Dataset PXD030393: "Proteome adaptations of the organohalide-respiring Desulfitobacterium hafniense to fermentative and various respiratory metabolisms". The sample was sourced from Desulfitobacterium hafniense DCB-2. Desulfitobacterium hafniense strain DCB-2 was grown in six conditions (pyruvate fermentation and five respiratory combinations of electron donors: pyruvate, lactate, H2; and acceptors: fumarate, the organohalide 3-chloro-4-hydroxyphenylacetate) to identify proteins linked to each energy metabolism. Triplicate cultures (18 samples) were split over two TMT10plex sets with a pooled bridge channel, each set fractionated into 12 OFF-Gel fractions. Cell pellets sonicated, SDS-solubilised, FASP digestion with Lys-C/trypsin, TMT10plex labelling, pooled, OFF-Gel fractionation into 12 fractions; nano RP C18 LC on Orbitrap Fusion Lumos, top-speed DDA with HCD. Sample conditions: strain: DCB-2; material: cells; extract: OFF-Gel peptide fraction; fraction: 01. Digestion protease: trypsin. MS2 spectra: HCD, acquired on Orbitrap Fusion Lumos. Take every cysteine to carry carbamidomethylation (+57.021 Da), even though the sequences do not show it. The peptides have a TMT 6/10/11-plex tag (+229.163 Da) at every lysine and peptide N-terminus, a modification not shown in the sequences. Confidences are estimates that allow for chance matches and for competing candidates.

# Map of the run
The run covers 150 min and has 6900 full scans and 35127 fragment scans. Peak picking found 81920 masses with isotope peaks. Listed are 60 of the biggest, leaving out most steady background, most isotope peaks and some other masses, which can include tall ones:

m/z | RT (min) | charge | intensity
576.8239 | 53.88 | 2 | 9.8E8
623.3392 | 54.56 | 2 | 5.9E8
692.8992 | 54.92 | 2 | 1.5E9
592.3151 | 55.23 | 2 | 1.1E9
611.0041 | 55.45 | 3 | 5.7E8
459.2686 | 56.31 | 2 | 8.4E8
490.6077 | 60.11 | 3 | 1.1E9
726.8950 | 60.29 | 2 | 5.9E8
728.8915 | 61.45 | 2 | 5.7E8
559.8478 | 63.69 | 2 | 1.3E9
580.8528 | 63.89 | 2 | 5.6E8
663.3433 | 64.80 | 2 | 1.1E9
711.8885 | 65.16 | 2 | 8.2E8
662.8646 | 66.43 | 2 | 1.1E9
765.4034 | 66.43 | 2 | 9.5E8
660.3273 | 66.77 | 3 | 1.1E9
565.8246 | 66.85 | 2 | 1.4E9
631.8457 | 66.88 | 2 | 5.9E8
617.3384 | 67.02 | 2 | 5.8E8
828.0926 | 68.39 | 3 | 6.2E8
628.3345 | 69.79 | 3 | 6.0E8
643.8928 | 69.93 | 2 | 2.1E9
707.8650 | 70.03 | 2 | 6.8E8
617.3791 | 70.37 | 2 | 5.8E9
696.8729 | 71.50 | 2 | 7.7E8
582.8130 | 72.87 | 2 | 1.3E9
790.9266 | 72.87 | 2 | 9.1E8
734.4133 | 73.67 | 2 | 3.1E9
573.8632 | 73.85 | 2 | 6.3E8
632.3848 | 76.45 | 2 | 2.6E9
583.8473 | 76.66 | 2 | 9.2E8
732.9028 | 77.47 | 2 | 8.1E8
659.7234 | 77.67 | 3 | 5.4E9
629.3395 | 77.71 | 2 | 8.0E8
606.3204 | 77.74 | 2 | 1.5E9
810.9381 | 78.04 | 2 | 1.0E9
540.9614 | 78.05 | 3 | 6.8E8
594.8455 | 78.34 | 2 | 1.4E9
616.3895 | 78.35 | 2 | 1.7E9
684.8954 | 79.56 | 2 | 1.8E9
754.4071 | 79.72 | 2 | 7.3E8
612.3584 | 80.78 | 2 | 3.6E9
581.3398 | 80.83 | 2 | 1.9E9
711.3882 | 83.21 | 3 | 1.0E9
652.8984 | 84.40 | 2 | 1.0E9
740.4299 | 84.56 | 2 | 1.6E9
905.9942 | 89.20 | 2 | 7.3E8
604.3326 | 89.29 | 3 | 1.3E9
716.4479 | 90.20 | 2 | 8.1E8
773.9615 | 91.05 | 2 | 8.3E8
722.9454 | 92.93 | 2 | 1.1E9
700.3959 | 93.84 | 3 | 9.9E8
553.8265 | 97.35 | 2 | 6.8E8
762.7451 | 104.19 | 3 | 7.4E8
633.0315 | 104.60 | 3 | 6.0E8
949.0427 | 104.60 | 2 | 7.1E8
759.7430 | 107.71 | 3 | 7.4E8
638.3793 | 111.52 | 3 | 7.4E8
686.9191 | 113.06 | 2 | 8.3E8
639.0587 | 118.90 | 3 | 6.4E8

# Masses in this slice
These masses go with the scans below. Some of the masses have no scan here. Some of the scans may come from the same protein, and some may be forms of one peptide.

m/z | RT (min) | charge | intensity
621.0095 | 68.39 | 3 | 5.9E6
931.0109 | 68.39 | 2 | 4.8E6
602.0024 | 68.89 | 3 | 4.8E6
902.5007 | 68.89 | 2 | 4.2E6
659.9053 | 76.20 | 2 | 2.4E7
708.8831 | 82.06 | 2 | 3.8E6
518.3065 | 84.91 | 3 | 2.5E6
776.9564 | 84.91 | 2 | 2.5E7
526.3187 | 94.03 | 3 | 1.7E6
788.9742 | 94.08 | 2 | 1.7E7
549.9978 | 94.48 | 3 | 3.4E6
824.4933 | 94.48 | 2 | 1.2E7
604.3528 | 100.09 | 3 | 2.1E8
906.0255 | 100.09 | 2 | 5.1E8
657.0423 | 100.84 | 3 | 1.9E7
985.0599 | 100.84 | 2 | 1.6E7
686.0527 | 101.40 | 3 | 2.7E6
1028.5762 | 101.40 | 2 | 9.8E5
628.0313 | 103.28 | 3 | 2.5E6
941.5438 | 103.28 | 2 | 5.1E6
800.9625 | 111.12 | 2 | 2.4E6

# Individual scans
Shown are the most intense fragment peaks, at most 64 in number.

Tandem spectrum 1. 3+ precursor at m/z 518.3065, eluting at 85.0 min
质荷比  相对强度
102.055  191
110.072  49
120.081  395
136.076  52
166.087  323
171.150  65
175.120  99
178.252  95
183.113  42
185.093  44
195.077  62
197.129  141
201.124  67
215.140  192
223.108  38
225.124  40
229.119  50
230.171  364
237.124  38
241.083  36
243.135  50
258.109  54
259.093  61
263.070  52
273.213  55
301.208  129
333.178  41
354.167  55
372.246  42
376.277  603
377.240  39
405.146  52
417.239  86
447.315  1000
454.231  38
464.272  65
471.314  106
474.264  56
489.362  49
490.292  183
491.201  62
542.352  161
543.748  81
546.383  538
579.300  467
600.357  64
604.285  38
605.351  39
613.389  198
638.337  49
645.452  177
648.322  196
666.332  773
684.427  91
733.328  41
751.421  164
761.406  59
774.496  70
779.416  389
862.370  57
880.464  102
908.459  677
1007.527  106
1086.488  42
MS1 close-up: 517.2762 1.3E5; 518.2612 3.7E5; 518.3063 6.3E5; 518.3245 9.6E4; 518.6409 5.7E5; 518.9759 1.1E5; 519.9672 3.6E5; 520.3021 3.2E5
Ranking:
* AYDSIEVVAK	99%
Marked peaks: 102.055 (imm. E); 136.076 (imm. Y); 183.113 (internal-SI-H2O); 201.124 (internal-SI); 215.140 (internal-IE-CO); 225.124 (internal-IE-H2O); 229.119 (internal-EV); 230.171 (intact tag); 243.135 (internal-IE); 273.213 (a(1)+); 301.208 (b(1)+); 376.277 (y(1)+); 447.315 (y(2)+); 464.272 (b(2)+); 546.383 (y(3)+); 579.300 (b(3)+); 638.337 (a(4)+); 645.452 (y(4)+); 648.322 (b(4)-H2O+); 666.332 (b(4)+); 751.421 (a(5)+); 761.406 (b(5)-H2O+); 774.496 (y(5)+); 779.416 (b(5)+); 880.464 (a(6)+); 908.459 (b(6)+); 1007.527 (b(7)+)

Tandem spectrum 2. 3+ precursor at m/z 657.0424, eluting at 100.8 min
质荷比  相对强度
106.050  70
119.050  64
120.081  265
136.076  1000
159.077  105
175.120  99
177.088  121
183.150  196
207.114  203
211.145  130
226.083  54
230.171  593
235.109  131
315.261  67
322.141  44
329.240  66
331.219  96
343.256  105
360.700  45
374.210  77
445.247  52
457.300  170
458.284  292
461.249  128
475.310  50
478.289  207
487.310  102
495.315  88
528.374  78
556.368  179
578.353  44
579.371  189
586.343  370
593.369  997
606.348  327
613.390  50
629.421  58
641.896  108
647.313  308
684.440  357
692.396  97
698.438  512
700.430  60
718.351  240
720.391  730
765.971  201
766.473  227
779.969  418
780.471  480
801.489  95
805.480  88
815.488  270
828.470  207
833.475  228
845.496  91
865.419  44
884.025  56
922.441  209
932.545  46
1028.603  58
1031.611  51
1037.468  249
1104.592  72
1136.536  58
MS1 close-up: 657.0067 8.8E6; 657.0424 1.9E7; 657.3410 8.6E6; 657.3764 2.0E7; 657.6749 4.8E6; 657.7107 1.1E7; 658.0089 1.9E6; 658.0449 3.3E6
Ranking:
* IDQLEKPIYAYAS	99%
Marked peaks: 106.050 (y(1)+); 136.076 (imm. Y); 159.077 (y(2)-H2O+); 177.088 (y(2)+); 230.171 (intact tag); 315.261 (a(1)+); 322.141 (y(3)-H2O+); 343.256 (b(1)+); 374.210 (internal-PIY); 445.247 (internal-PIYA); 458.284 (b(2)+); 586.343 (b(3)+); 593.369 (b(6)++); 641.896 (b(7)++); 692.396 (y(10)++); 698.438 (b(8)++); 779.969 (b(9)++); 780.471 (b(9)++ isotope); 815.488 (b(10)++); 828.470 (b(5)+); 932.545 (b(12)++)

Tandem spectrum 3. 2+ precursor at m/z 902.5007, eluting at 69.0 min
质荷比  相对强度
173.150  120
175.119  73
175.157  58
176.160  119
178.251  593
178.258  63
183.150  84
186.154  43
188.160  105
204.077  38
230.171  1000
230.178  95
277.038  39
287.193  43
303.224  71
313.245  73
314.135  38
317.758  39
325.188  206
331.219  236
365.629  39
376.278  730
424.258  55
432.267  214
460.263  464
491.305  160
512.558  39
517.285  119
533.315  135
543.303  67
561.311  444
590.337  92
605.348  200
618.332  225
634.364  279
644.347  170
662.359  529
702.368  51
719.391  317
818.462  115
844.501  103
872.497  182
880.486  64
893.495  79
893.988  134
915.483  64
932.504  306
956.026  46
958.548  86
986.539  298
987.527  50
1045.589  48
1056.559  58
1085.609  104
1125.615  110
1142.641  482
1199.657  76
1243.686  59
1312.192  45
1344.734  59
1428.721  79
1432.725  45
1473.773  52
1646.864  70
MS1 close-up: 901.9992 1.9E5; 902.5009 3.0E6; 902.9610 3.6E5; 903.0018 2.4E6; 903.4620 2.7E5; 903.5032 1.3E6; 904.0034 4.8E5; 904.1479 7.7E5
Ranking:
* TETTPINVNNDK	99%
Marked peaks: 230.171 (intact tag); 303.224 (a(1)+); 325.188 (internal-PIN); 331.219 (b(1)+); 376.278 (y(1)+); 424.258 (internal-PINV); 432.267 (a(2)+); 460.263 (b(2)+); 491.305 (y(2)+); 533.315 (a(3)+); 543.303 (b(3)-H2O+); 561.311 (b(3)+); 605.348 (y(3)+); 634.364 (a(4)+); 644.347 (b(4)-H2O+); 662.359 (b(4)+); 702.368 (y(4)-NH3+); 719.391 (y(4)+); 818.462 (y(5)+); 844.501 (a(6)+); 872.497 (b(6)+); 893.495 (prec-H2O++); 893.988 (prec-NH3++); 915.483 (y(6)-NH3+); 932.504 (y(6)+); 958.548 (a(7)+); 986.539 (b(7)+); 1045.589 (y(7)+); 1085.609 (b(8)+); 1125.615 (y(8)-NH3+); 1142.641 (y(8)+); 1199.657 (b(9)+); 1243.686 (y(9)+); 1344.734 (y(10)+); 1428.721 (b(11)+); 1473.773 (y(11)+)

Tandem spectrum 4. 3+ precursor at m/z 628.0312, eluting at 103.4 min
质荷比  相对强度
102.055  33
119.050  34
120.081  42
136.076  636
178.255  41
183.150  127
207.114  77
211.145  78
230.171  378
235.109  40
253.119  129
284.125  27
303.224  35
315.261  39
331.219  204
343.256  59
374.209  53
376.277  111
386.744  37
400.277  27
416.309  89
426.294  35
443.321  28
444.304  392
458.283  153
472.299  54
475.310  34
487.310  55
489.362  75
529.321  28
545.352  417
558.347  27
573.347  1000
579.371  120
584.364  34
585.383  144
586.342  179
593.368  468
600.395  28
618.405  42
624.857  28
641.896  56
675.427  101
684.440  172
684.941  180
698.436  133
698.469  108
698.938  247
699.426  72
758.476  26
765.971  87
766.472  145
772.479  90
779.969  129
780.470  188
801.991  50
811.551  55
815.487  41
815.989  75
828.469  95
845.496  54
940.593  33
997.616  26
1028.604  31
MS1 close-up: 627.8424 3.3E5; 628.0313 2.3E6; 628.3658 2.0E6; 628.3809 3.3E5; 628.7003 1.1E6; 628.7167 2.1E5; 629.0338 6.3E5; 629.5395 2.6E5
Compared with scan 2, this peptide measures about 87.03 Da lighter. Shared peaks include that scan's b(2)+, b(3)+, b(5)+, b(6)++, b(7)++, b(8)++, b(9)++ and b(10)++.
Ranking:
* IDQLEKPIYAYA	99%
Marked peaks: 102.055 (imm. E); 136.076 (imm. Y); 230.171 (intact tag); 235.109 (y(2)-H2O+); 253.119 (y(2)+); 315.261 (a(1)+); 343.256 (b(1)+); 374.209 (internal-PIY); 458.283 (b(2)+); 558.347 (a(3)+); 584.364 (b(6)-H2O++); 586.342 (b(3)+); 593.368 (b(6)++); 600.395 (internal-LEK); 641.896 (b(7)++); 698.436 (b(8)++); 699.426 (b(4)+); 779.969 (b(9)++); 780.470 (b(9)++ isotope); 815.487 (b(10)++); 815.989 (b(10)++ isotope); 828.469 (b(5)+)

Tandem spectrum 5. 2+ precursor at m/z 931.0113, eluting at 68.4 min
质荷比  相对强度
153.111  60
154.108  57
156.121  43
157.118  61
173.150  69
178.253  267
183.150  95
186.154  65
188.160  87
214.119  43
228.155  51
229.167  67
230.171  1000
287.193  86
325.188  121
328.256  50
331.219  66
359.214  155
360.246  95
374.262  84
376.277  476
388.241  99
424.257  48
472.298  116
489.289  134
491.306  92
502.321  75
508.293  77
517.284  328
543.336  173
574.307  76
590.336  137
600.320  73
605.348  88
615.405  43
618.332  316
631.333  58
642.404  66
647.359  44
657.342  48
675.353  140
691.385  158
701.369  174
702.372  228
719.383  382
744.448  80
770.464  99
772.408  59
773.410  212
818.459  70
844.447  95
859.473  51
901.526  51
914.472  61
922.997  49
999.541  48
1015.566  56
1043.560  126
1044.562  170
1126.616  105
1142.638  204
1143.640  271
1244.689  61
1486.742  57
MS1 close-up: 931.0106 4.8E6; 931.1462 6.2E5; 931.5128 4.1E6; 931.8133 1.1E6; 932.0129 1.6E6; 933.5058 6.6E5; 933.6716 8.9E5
Relative to scan 3, the neutral mass is about 57.02 Da heavier. Shared peaks include that scan's y(1)+, y(2)+, y(3)+ and y(5)+. Shifted by that mass: scan 3's b(1)+ to 388.241 (b(2)+ here), b(2)+ to 517.284 (b(3)+ here), b(3)+ to 618.332 (b(4)+ here), b(4)+ to 719.383 (b(5)+ here), b(7)+ to 1043.560 (b(8)+ here).
Ranking:
* GTETTPINVNNDK	99%
Marked peaks: 230.171 (intact tag); 287.193 (b(1)+); 325.188 (internal-PIN); 360.246 (a(2)+); 376.277 (y(1)+); 388.241 (b(2)+); 424.257 (internal-PINV); 489.289 (a(3)+); 491.306 (y(2)+); 517.284 (b(3)+); 590.336 (a(4)+); 600.320 (b(4)-H2O+); 605.348 (y(3)+); 618.332 (b(4)+); 691.385 (a(5)+); 701.369 (b(5)-H2O+); 702.372 (y(4)-NH3+); 719.383 (b(5)+); 818.459 (y(5)+); 1015.566 (a(8)+); 1043.560 (b(8)+); 1142.638 (b(9)+); 1143.640 (b(9)+ isotope)

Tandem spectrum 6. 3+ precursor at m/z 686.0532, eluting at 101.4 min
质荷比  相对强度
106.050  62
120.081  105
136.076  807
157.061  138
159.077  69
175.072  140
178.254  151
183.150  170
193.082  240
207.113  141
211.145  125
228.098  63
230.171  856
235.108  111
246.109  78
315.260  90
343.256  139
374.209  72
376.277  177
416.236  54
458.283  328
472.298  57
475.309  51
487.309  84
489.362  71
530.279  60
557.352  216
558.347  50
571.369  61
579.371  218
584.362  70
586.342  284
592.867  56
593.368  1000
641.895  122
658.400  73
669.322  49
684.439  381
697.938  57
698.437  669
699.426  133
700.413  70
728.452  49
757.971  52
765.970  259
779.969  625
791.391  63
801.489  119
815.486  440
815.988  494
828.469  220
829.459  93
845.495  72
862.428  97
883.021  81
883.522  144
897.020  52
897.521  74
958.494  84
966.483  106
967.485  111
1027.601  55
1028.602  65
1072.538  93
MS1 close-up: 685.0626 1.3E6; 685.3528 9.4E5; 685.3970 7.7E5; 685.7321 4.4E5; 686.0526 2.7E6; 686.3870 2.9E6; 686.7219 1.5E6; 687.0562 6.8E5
Relative to scan 2, this peptide measures about 87.03 Da heavier. Recurring here: that scan's b(3)+, b(5)+, b(6)++, b(7)++, b(8)++, b(9)++, b(10)++ and y(1)+.
Ranking:
* IDQLEKPIYAYASS	99%
Marked peaks: 106.050 (y(1)+); 136.076 (imm. Y); 159.077 (internal-AS); 175.072 (y(2)-H2O+); 183.150 (internal-PI-CO); 193.082 (y(2)+); 207.113 (internal-YA-CO); 211.145 (internal-PI); 230.171 (intact tag); 235.108 (internal-YA); 246.109 (y(3)-H2O+); 315.260 (a(1)+); 343.256 (b(1)+); 374.209 (internal-PIY); 458.283 (b(2)+); 487.309 (internal-EK); 558.347 (a(3)+); 584.362 (b(6)-H2O++); 586.342 (b(3)+); 593.368 (b(6)++); 641.895 (b(7)++); 698.437 (b(8)++); 699.426 (b(4)+); 728.452 (internal-QLEK); 779.969 (b(9)++); 815.486 (b(10)++); 815.988 (b(10)++ isotope); 828.469 (b(5)+); 897.020 (b(11)++); 897.521 (b(11)++ isotope)

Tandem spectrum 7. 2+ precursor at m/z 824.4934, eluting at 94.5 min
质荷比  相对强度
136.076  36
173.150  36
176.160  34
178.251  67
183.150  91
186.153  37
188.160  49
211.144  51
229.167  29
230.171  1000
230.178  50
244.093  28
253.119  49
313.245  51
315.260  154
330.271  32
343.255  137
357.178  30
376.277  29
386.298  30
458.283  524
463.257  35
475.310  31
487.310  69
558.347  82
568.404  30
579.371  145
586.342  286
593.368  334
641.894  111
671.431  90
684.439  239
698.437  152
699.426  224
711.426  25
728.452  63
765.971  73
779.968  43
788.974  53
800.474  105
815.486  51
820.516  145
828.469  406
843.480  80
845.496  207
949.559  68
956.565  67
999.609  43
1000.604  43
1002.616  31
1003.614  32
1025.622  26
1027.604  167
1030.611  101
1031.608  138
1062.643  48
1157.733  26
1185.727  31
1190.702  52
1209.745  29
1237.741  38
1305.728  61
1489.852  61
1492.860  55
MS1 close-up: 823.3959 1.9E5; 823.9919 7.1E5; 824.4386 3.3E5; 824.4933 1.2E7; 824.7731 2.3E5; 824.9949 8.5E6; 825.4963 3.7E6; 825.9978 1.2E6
Compared with scan 4, this peptide measures about 234.10 Da lighter. The peaks in common include scan 4's b(3)+, b(4)+, b(5)+, b(6)++, b(7)++, b(8)++, b(9)++ and y(2)+.
Ranking:
* IDQLEKPIYA	99%
Marked peaks: 136.076 (imm. Y); 183.150 (internal-PI-CO); 211.144 (internal-PI); 230.171 (intact tag); 244.093 (internal-DQ); 253.119 (y(2)+); 315.260 (a(1)+); 343.255 (b(1)+); 357.178 (internal-DQL); 458.283 (b(2)+); 463.257 (y(4)+); 487.310 (internal-EK); 558.347 (a(3)+); 568.404 (internal-KPI); 586.342 (b(3)+); 593.368 (b(6)++); 641.894 (b(7)++); 671.431 (a(4)+); 698.437 (b(8)++); 699.426 (b(4)+); 728.452 (internal-QLEK); 779.968 (b(9)++); 800.474 (a(5)+); 815.486 (prec-H2O++); 820.516 (y(5)+); 828.469 (b(5)+); 949.559 (y(6)+); 1062.643 (y(7)+); 1157.733 (a(6)+); 1185.727 (b(6)+); 1190.702 (y(8)+); 1305.728 (y(9)+)

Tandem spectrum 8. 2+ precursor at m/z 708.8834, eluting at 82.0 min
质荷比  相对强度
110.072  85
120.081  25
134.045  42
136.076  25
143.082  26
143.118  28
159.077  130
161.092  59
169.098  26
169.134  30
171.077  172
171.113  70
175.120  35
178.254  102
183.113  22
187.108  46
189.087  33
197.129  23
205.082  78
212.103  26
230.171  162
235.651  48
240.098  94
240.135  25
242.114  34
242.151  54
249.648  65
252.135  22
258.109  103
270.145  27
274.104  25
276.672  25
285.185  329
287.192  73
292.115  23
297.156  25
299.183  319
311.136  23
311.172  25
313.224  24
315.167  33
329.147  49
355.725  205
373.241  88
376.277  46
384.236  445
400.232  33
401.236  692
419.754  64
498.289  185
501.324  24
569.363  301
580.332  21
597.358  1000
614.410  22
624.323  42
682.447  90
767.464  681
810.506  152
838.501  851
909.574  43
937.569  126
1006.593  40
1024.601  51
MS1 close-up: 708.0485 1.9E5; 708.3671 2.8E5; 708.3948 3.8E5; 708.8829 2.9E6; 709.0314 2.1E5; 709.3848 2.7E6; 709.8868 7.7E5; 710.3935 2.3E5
Ranking:
* GNPVIGAVSTSAD	99%
Marked peaks: 134.045 (y(1)+); 143.118 (internal-IG-CO); 159.077 (internal-SA); 161.092 (internal-ST-CO); 169.098 (internal-VS-H2O); 169.134 (internal-PV-CO); 171.077 (internal-ST-H2O); 171.113 (internal-IG); 187.108 (internal-VS); 189.087 (internal-ST); 197.129 (internal-PV); 205.082 (y(2)+); 212.103 (internal-NP); 230.171 (intact tag); 242.151 (internal-IGA); 274.104 (y(3)-H2O+); 287.192 (b(1)+); 292.115 (y(3)+); 311.172 (internal-NPV); 315.167 (internal-GAVS); 373.241 (a(2)+); 401.236 (b(2)+); 498.289 (b(3)+); 569.363 (a(4)+); 580.332 (b(4)-NH3+); 597.358 (b(4)+); 767.464 (b(6)+); 810.506 (a(7)+); 838.501 (b(7)+); 909.574 (a(8)+); 937.569 (b(8)+); 1006.593 (b(9)-H2O+); 1024.601 (b(9)+)

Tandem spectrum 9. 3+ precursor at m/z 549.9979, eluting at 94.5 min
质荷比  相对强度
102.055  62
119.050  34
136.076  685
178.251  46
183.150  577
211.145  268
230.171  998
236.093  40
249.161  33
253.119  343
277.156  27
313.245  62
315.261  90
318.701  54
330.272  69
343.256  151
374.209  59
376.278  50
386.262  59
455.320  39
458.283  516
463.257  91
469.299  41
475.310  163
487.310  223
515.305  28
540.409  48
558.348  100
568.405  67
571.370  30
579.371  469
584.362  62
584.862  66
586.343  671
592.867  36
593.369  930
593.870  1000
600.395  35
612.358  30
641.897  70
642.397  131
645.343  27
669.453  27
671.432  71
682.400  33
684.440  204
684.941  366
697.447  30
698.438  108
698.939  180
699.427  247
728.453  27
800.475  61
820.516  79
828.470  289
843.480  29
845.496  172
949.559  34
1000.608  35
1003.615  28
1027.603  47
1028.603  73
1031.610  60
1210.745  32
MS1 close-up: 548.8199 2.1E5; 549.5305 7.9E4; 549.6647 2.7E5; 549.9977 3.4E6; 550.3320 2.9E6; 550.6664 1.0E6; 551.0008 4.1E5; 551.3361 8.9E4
The same neutral mass as scan 7, in a different charge state and at about the same time. Shared peaks include that scan's b(5)+, b(6)++, b(7)++, b(8)++, y(2)+, y(4)+, y(5)+ and y(6)+.
Ranking:
* IDQLEKPIYA	99%
Marked peaks: 102.055 (imm. E); 136.076 (imm. Y); 183.150 (internal-PI-CO); 211.145 (internal-PI); 230.171 (intact tag); 249.161 (internal-IY-CO); 253.119 (y(2)+); 277.156 (internal-IY); 315.261 (a(1)+); 343.256 (b(1)+); 374.209 (internal-PIY); 455.320 (internal-KP); 458.283 (b(2)+); 463.257 (y(4)+); 469.299 (internal-EK-H2O); 487.310 (internal-EK); 558.348 (a(3)+); 568.405 (internal-KPI); 584.362 (b(6)-H2O++); 584.862 (b(6)-H2O++ isotope); 586.343 (b(3)+); 593.369 (b(6)++); 593.870 (b(6)++ isotope); 600.395 (internal-LEK); 641.897 (b(7)++); 671.432 (a(4)+); 682.400 (b(4)-NH3+); 697.447 (internal-LEKP); 698.438 (b(8)++); 698.939 (b(8)++ isotope); 699.427 (b(4)+); 728.453 (internal-QLEK); 800.475 (a(5)+); 820.516 (y(5)+); 828.470 (b(5)+); 949.559 (y(6)+)

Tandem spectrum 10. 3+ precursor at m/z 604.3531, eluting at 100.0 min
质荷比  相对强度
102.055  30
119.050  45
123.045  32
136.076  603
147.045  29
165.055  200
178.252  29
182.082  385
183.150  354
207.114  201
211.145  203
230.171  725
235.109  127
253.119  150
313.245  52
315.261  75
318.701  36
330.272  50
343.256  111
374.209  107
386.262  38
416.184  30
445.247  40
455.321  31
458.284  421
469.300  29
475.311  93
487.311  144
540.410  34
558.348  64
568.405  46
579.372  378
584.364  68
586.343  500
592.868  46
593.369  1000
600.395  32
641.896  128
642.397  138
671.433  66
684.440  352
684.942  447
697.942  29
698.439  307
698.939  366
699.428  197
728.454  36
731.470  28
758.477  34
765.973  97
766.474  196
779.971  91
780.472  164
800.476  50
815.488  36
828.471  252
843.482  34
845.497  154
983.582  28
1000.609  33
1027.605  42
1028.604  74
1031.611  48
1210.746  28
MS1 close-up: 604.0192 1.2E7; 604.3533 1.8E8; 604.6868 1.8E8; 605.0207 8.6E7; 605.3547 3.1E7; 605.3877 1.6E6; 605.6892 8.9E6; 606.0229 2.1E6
Compared with scan 4, this peptide measures about 71.03 Da lighter. Shared peaks include scan 4's b(3)+, b(4)+, b(5)+, b(6)++, b(7)++, b(8)++, b(9)++ and b(10)++. Moved by the same mass: that scan's y(2)+ to 182.082 (y(1)+ here).
Ranking:
* IDQLEKPIYAY	99%
Marked peaks: 102.055 (imm. E); 136.076 (imm. Y); 182.082 (y(1)+); 183.150 (internal-PI-CO); 211.145 (internal-PI); 230.171 (intact tag); 235.109 (y(2)-H2O+); 253.119 (y(2)+); 315.261 (a(1)+); 343.256 (b(1)+); 374.209 (internal-PIY); 416.184 (y(3)+); 445.247 (internal-PIYA); 455.321 (internal-KP); 458.284 (b(2)+); 469.300 (internal-EK-H2O); 487.311 (internal-EK); 558.348 (a(3)+); 568.405 (internal-KPI); 584.364 (b(6)-H2O++); 586.343 (b(3)+); 593.369 (b(6)++); 600.395 (internal-LEK); 641.896 (b(7)++); 642.397 (b(7)++ isotope); 671.433 (a(4)+); 698.439 (b(8)++); 698.939 (b(8)++ isotope); 699.428 (b(4)+); 728.454 (internal-QLEK); 731.470 (internal-KPIY); 779.971 (b(9)++); 780.472 (b(9)++ isotope); 800.476 (a(5)+); 815.488 (b(10)++); 828.471 (b(5)+); 983.582 (y(6)+)

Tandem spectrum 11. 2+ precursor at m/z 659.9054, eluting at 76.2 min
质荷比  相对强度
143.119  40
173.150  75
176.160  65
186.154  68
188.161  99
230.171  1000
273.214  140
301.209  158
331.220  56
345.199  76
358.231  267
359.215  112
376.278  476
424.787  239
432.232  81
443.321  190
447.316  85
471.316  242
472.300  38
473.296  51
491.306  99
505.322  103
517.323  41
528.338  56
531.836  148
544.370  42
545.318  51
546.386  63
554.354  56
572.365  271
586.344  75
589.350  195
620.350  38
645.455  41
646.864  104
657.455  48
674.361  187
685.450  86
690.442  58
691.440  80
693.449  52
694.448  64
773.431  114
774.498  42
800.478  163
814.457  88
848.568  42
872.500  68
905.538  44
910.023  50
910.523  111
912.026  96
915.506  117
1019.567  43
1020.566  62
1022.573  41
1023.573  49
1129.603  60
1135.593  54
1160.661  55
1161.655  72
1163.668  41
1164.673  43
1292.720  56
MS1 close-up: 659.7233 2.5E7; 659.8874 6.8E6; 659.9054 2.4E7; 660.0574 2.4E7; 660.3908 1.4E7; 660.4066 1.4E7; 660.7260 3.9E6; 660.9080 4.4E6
Relative to scan 1, this peptide measures about 234.10 Da lighter. Shared peaks include that scan's y(1)+, y(2)+, y(3)+, y(4)+ and y(5)+. Moved by the same mass: that scan's b(3)+ to 345.199 (b(1)+ here), b(4)+ to 432.232 (b(2)+ here), b(5)+ to 545.318 (b(3)+ here), b(6)+ to 674.361 (b(4)+ here), b(7)+ to 773.431 (b(5)+ here).
Ranking:
* DSIEVVAK	99%
Marked peaks: 230.171 (intact tag); 345.199 (b(1)+); 376.278 (y(1)+); 432.232 (b(2)+); 447.316 (y(2)+); 517.323 (a(3)+); 545.318 (b(3)+); 546.386 (y(3)+); 645.455 (y(4)+); 674.361 (b(4)+); 773.431 (b(5)+); 774.498 (y(5)+); 872.500 (b(6)+)

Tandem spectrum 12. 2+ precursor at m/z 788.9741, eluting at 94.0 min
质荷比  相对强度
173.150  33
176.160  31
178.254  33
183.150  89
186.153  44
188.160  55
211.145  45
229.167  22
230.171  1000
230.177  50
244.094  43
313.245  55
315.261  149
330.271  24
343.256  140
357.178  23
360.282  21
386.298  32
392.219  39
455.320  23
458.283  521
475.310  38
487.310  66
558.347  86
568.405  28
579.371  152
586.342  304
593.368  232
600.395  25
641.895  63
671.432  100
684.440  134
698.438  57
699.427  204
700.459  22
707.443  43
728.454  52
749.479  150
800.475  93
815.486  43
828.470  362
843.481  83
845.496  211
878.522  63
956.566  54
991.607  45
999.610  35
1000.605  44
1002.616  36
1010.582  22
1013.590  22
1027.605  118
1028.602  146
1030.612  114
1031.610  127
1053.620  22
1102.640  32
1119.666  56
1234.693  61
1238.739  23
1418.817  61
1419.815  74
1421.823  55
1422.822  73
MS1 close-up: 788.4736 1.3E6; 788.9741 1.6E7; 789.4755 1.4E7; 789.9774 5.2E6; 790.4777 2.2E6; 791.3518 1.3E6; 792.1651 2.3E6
Against scan 9, this peptide measures about 71.04 Da lighter. Shared peaks include scan 9's b(1)+, b(2)+, b(3)+, b(4)+, b(5)+, b(6)++, b(7)++ and b(8)++. Shifted by that mass: that scan's y(4)+ to 392.219 (y(3)+ here), y(5)+ to 749.479 (y(4)+ here), y(6)+ to 878.522 (y(5)+ here).
Ranking:
* IDQLEKPIY	99%
Marked peaks: 183.150 (internal-PI-CO); 211.145 (internal-PI); 230.171 (intact tag); 244.094 (internal-DQ); 315.261 (a(1)+); 343.256 (b(1)+); 357.178 (internal-DQL); 392.219 (y(3)+); 455.320 (internal-KP); 458.283 (b(2)+); 487.310 (internal-EK); 558.347 (a(3)+); 568.405 (internal-KPI); 586.342 (b(3)+); 593.368 (b(6)++); 600.395 (internal-LEK); 641.895 (b(7)++); 671.432 (a(4)+); 698.438 (b(8)++); 699.427 (b(4)+); 728.454 (internal-QLEK); 749.479 (y(4)+); 800.475 (a(5)+); 828.470 (b(5)+); 878.522 (y(5)+); 991.607 (y(6)+); 1102.640 (y(7)-NH3+); 1119.666 (y(7)+); 1234.693 (y(8)+)

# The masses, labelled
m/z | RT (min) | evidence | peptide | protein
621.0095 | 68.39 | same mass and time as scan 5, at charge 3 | GTETTPINVNNDK | Putative cell wall binding repeat 2-containing protein (B8FWI6)
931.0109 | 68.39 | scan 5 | GTETTPINVNNDK | Putative cell wall binding repeat 2-containing protein (B8FWI6)
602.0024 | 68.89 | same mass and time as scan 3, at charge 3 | TETTPINVNNDK | Putative cell wall binding repeat 2-containing protein (B8FWI6)
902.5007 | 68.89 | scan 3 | TETTPINVNNDK | Putative cell wall binding repeat 2-containing protein (B8FWI6)
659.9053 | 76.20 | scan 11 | DSIEVVAK | Putative cell wall binding repeat 2-containing protein (B8FWI6)
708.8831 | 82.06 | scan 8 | GNPVIGAVSTSAD | Putative cell wall binding repeat 2-containing protein (B8FWI6)
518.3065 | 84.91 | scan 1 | AYDSIEVVAK | Putative cell wall binding repeat 2-containing protein (B8FWI6)
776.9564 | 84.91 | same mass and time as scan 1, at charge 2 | AYDSIEVVAK | Putative cell wall binding repeat 2-containing protein (B8FWI6)
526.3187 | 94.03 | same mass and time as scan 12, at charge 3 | IDQLEKPIY | Putative cell wall binding repeat 2-containing protein (B8FWI6)
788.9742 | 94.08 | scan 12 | IDQLEKPIY | Putative cell wall binding repeat 2-containing protein (B8FWI6)
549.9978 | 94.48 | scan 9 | IDQLEKPIYA | Putative cell wall binding repeat 2-containing protein (B8FWI6)
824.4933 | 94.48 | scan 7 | IDQLEKPIYA | Putative cell wall binding repeat 2-containing protein (B8FWI6)
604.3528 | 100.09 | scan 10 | IDQLEKPIYAY | Putative cell wall binding repeat 2-containing protein (B8FWI6)
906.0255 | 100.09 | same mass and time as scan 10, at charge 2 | IDQLEKPIYAY | Putative cell wall binding repeat 2-containing protein (B8FWI6)
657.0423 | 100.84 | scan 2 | IDQLEKPIYAYAS | Putative cell wall binding repeat 2-containing protein (B8FWI6)
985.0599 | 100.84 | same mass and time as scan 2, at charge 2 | IDQLEKPIYAYAS | Putative cell wall binding repeat 2-containing protein (B8FWI6)
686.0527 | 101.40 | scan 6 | IDQLEKPIYAYASS | Putative cell wall binding repeat 2-containing protein (B8FWI6)
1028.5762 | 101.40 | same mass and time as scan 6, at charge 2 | IDQLEKPIYAYASS | Putative cell wall binding repeat 2-containing protein (B8FWI6)
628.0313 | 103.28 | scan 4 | IDQLEKPIYAYA | Putative cell wall binding repeat 2-containing protein (B8FWI6)
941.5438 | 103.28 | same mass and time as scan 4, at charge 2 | IDQLEKPIYAYA | Putative cell wall binding repeat 2-containing protein (B8FWI6)
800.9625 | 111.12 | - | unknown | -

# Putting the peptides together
- Scans 1, 2, 3, 4, 5, 6, 7, 8, 9, 10, 11 and 12: 11 peptides of Putative cell wall binding repeat 2-containing protein (Dhaf_4483, B8FWI6). These scans cover residues 825-837, 889-902, 936-948 and 961-970 of its 1135 residues.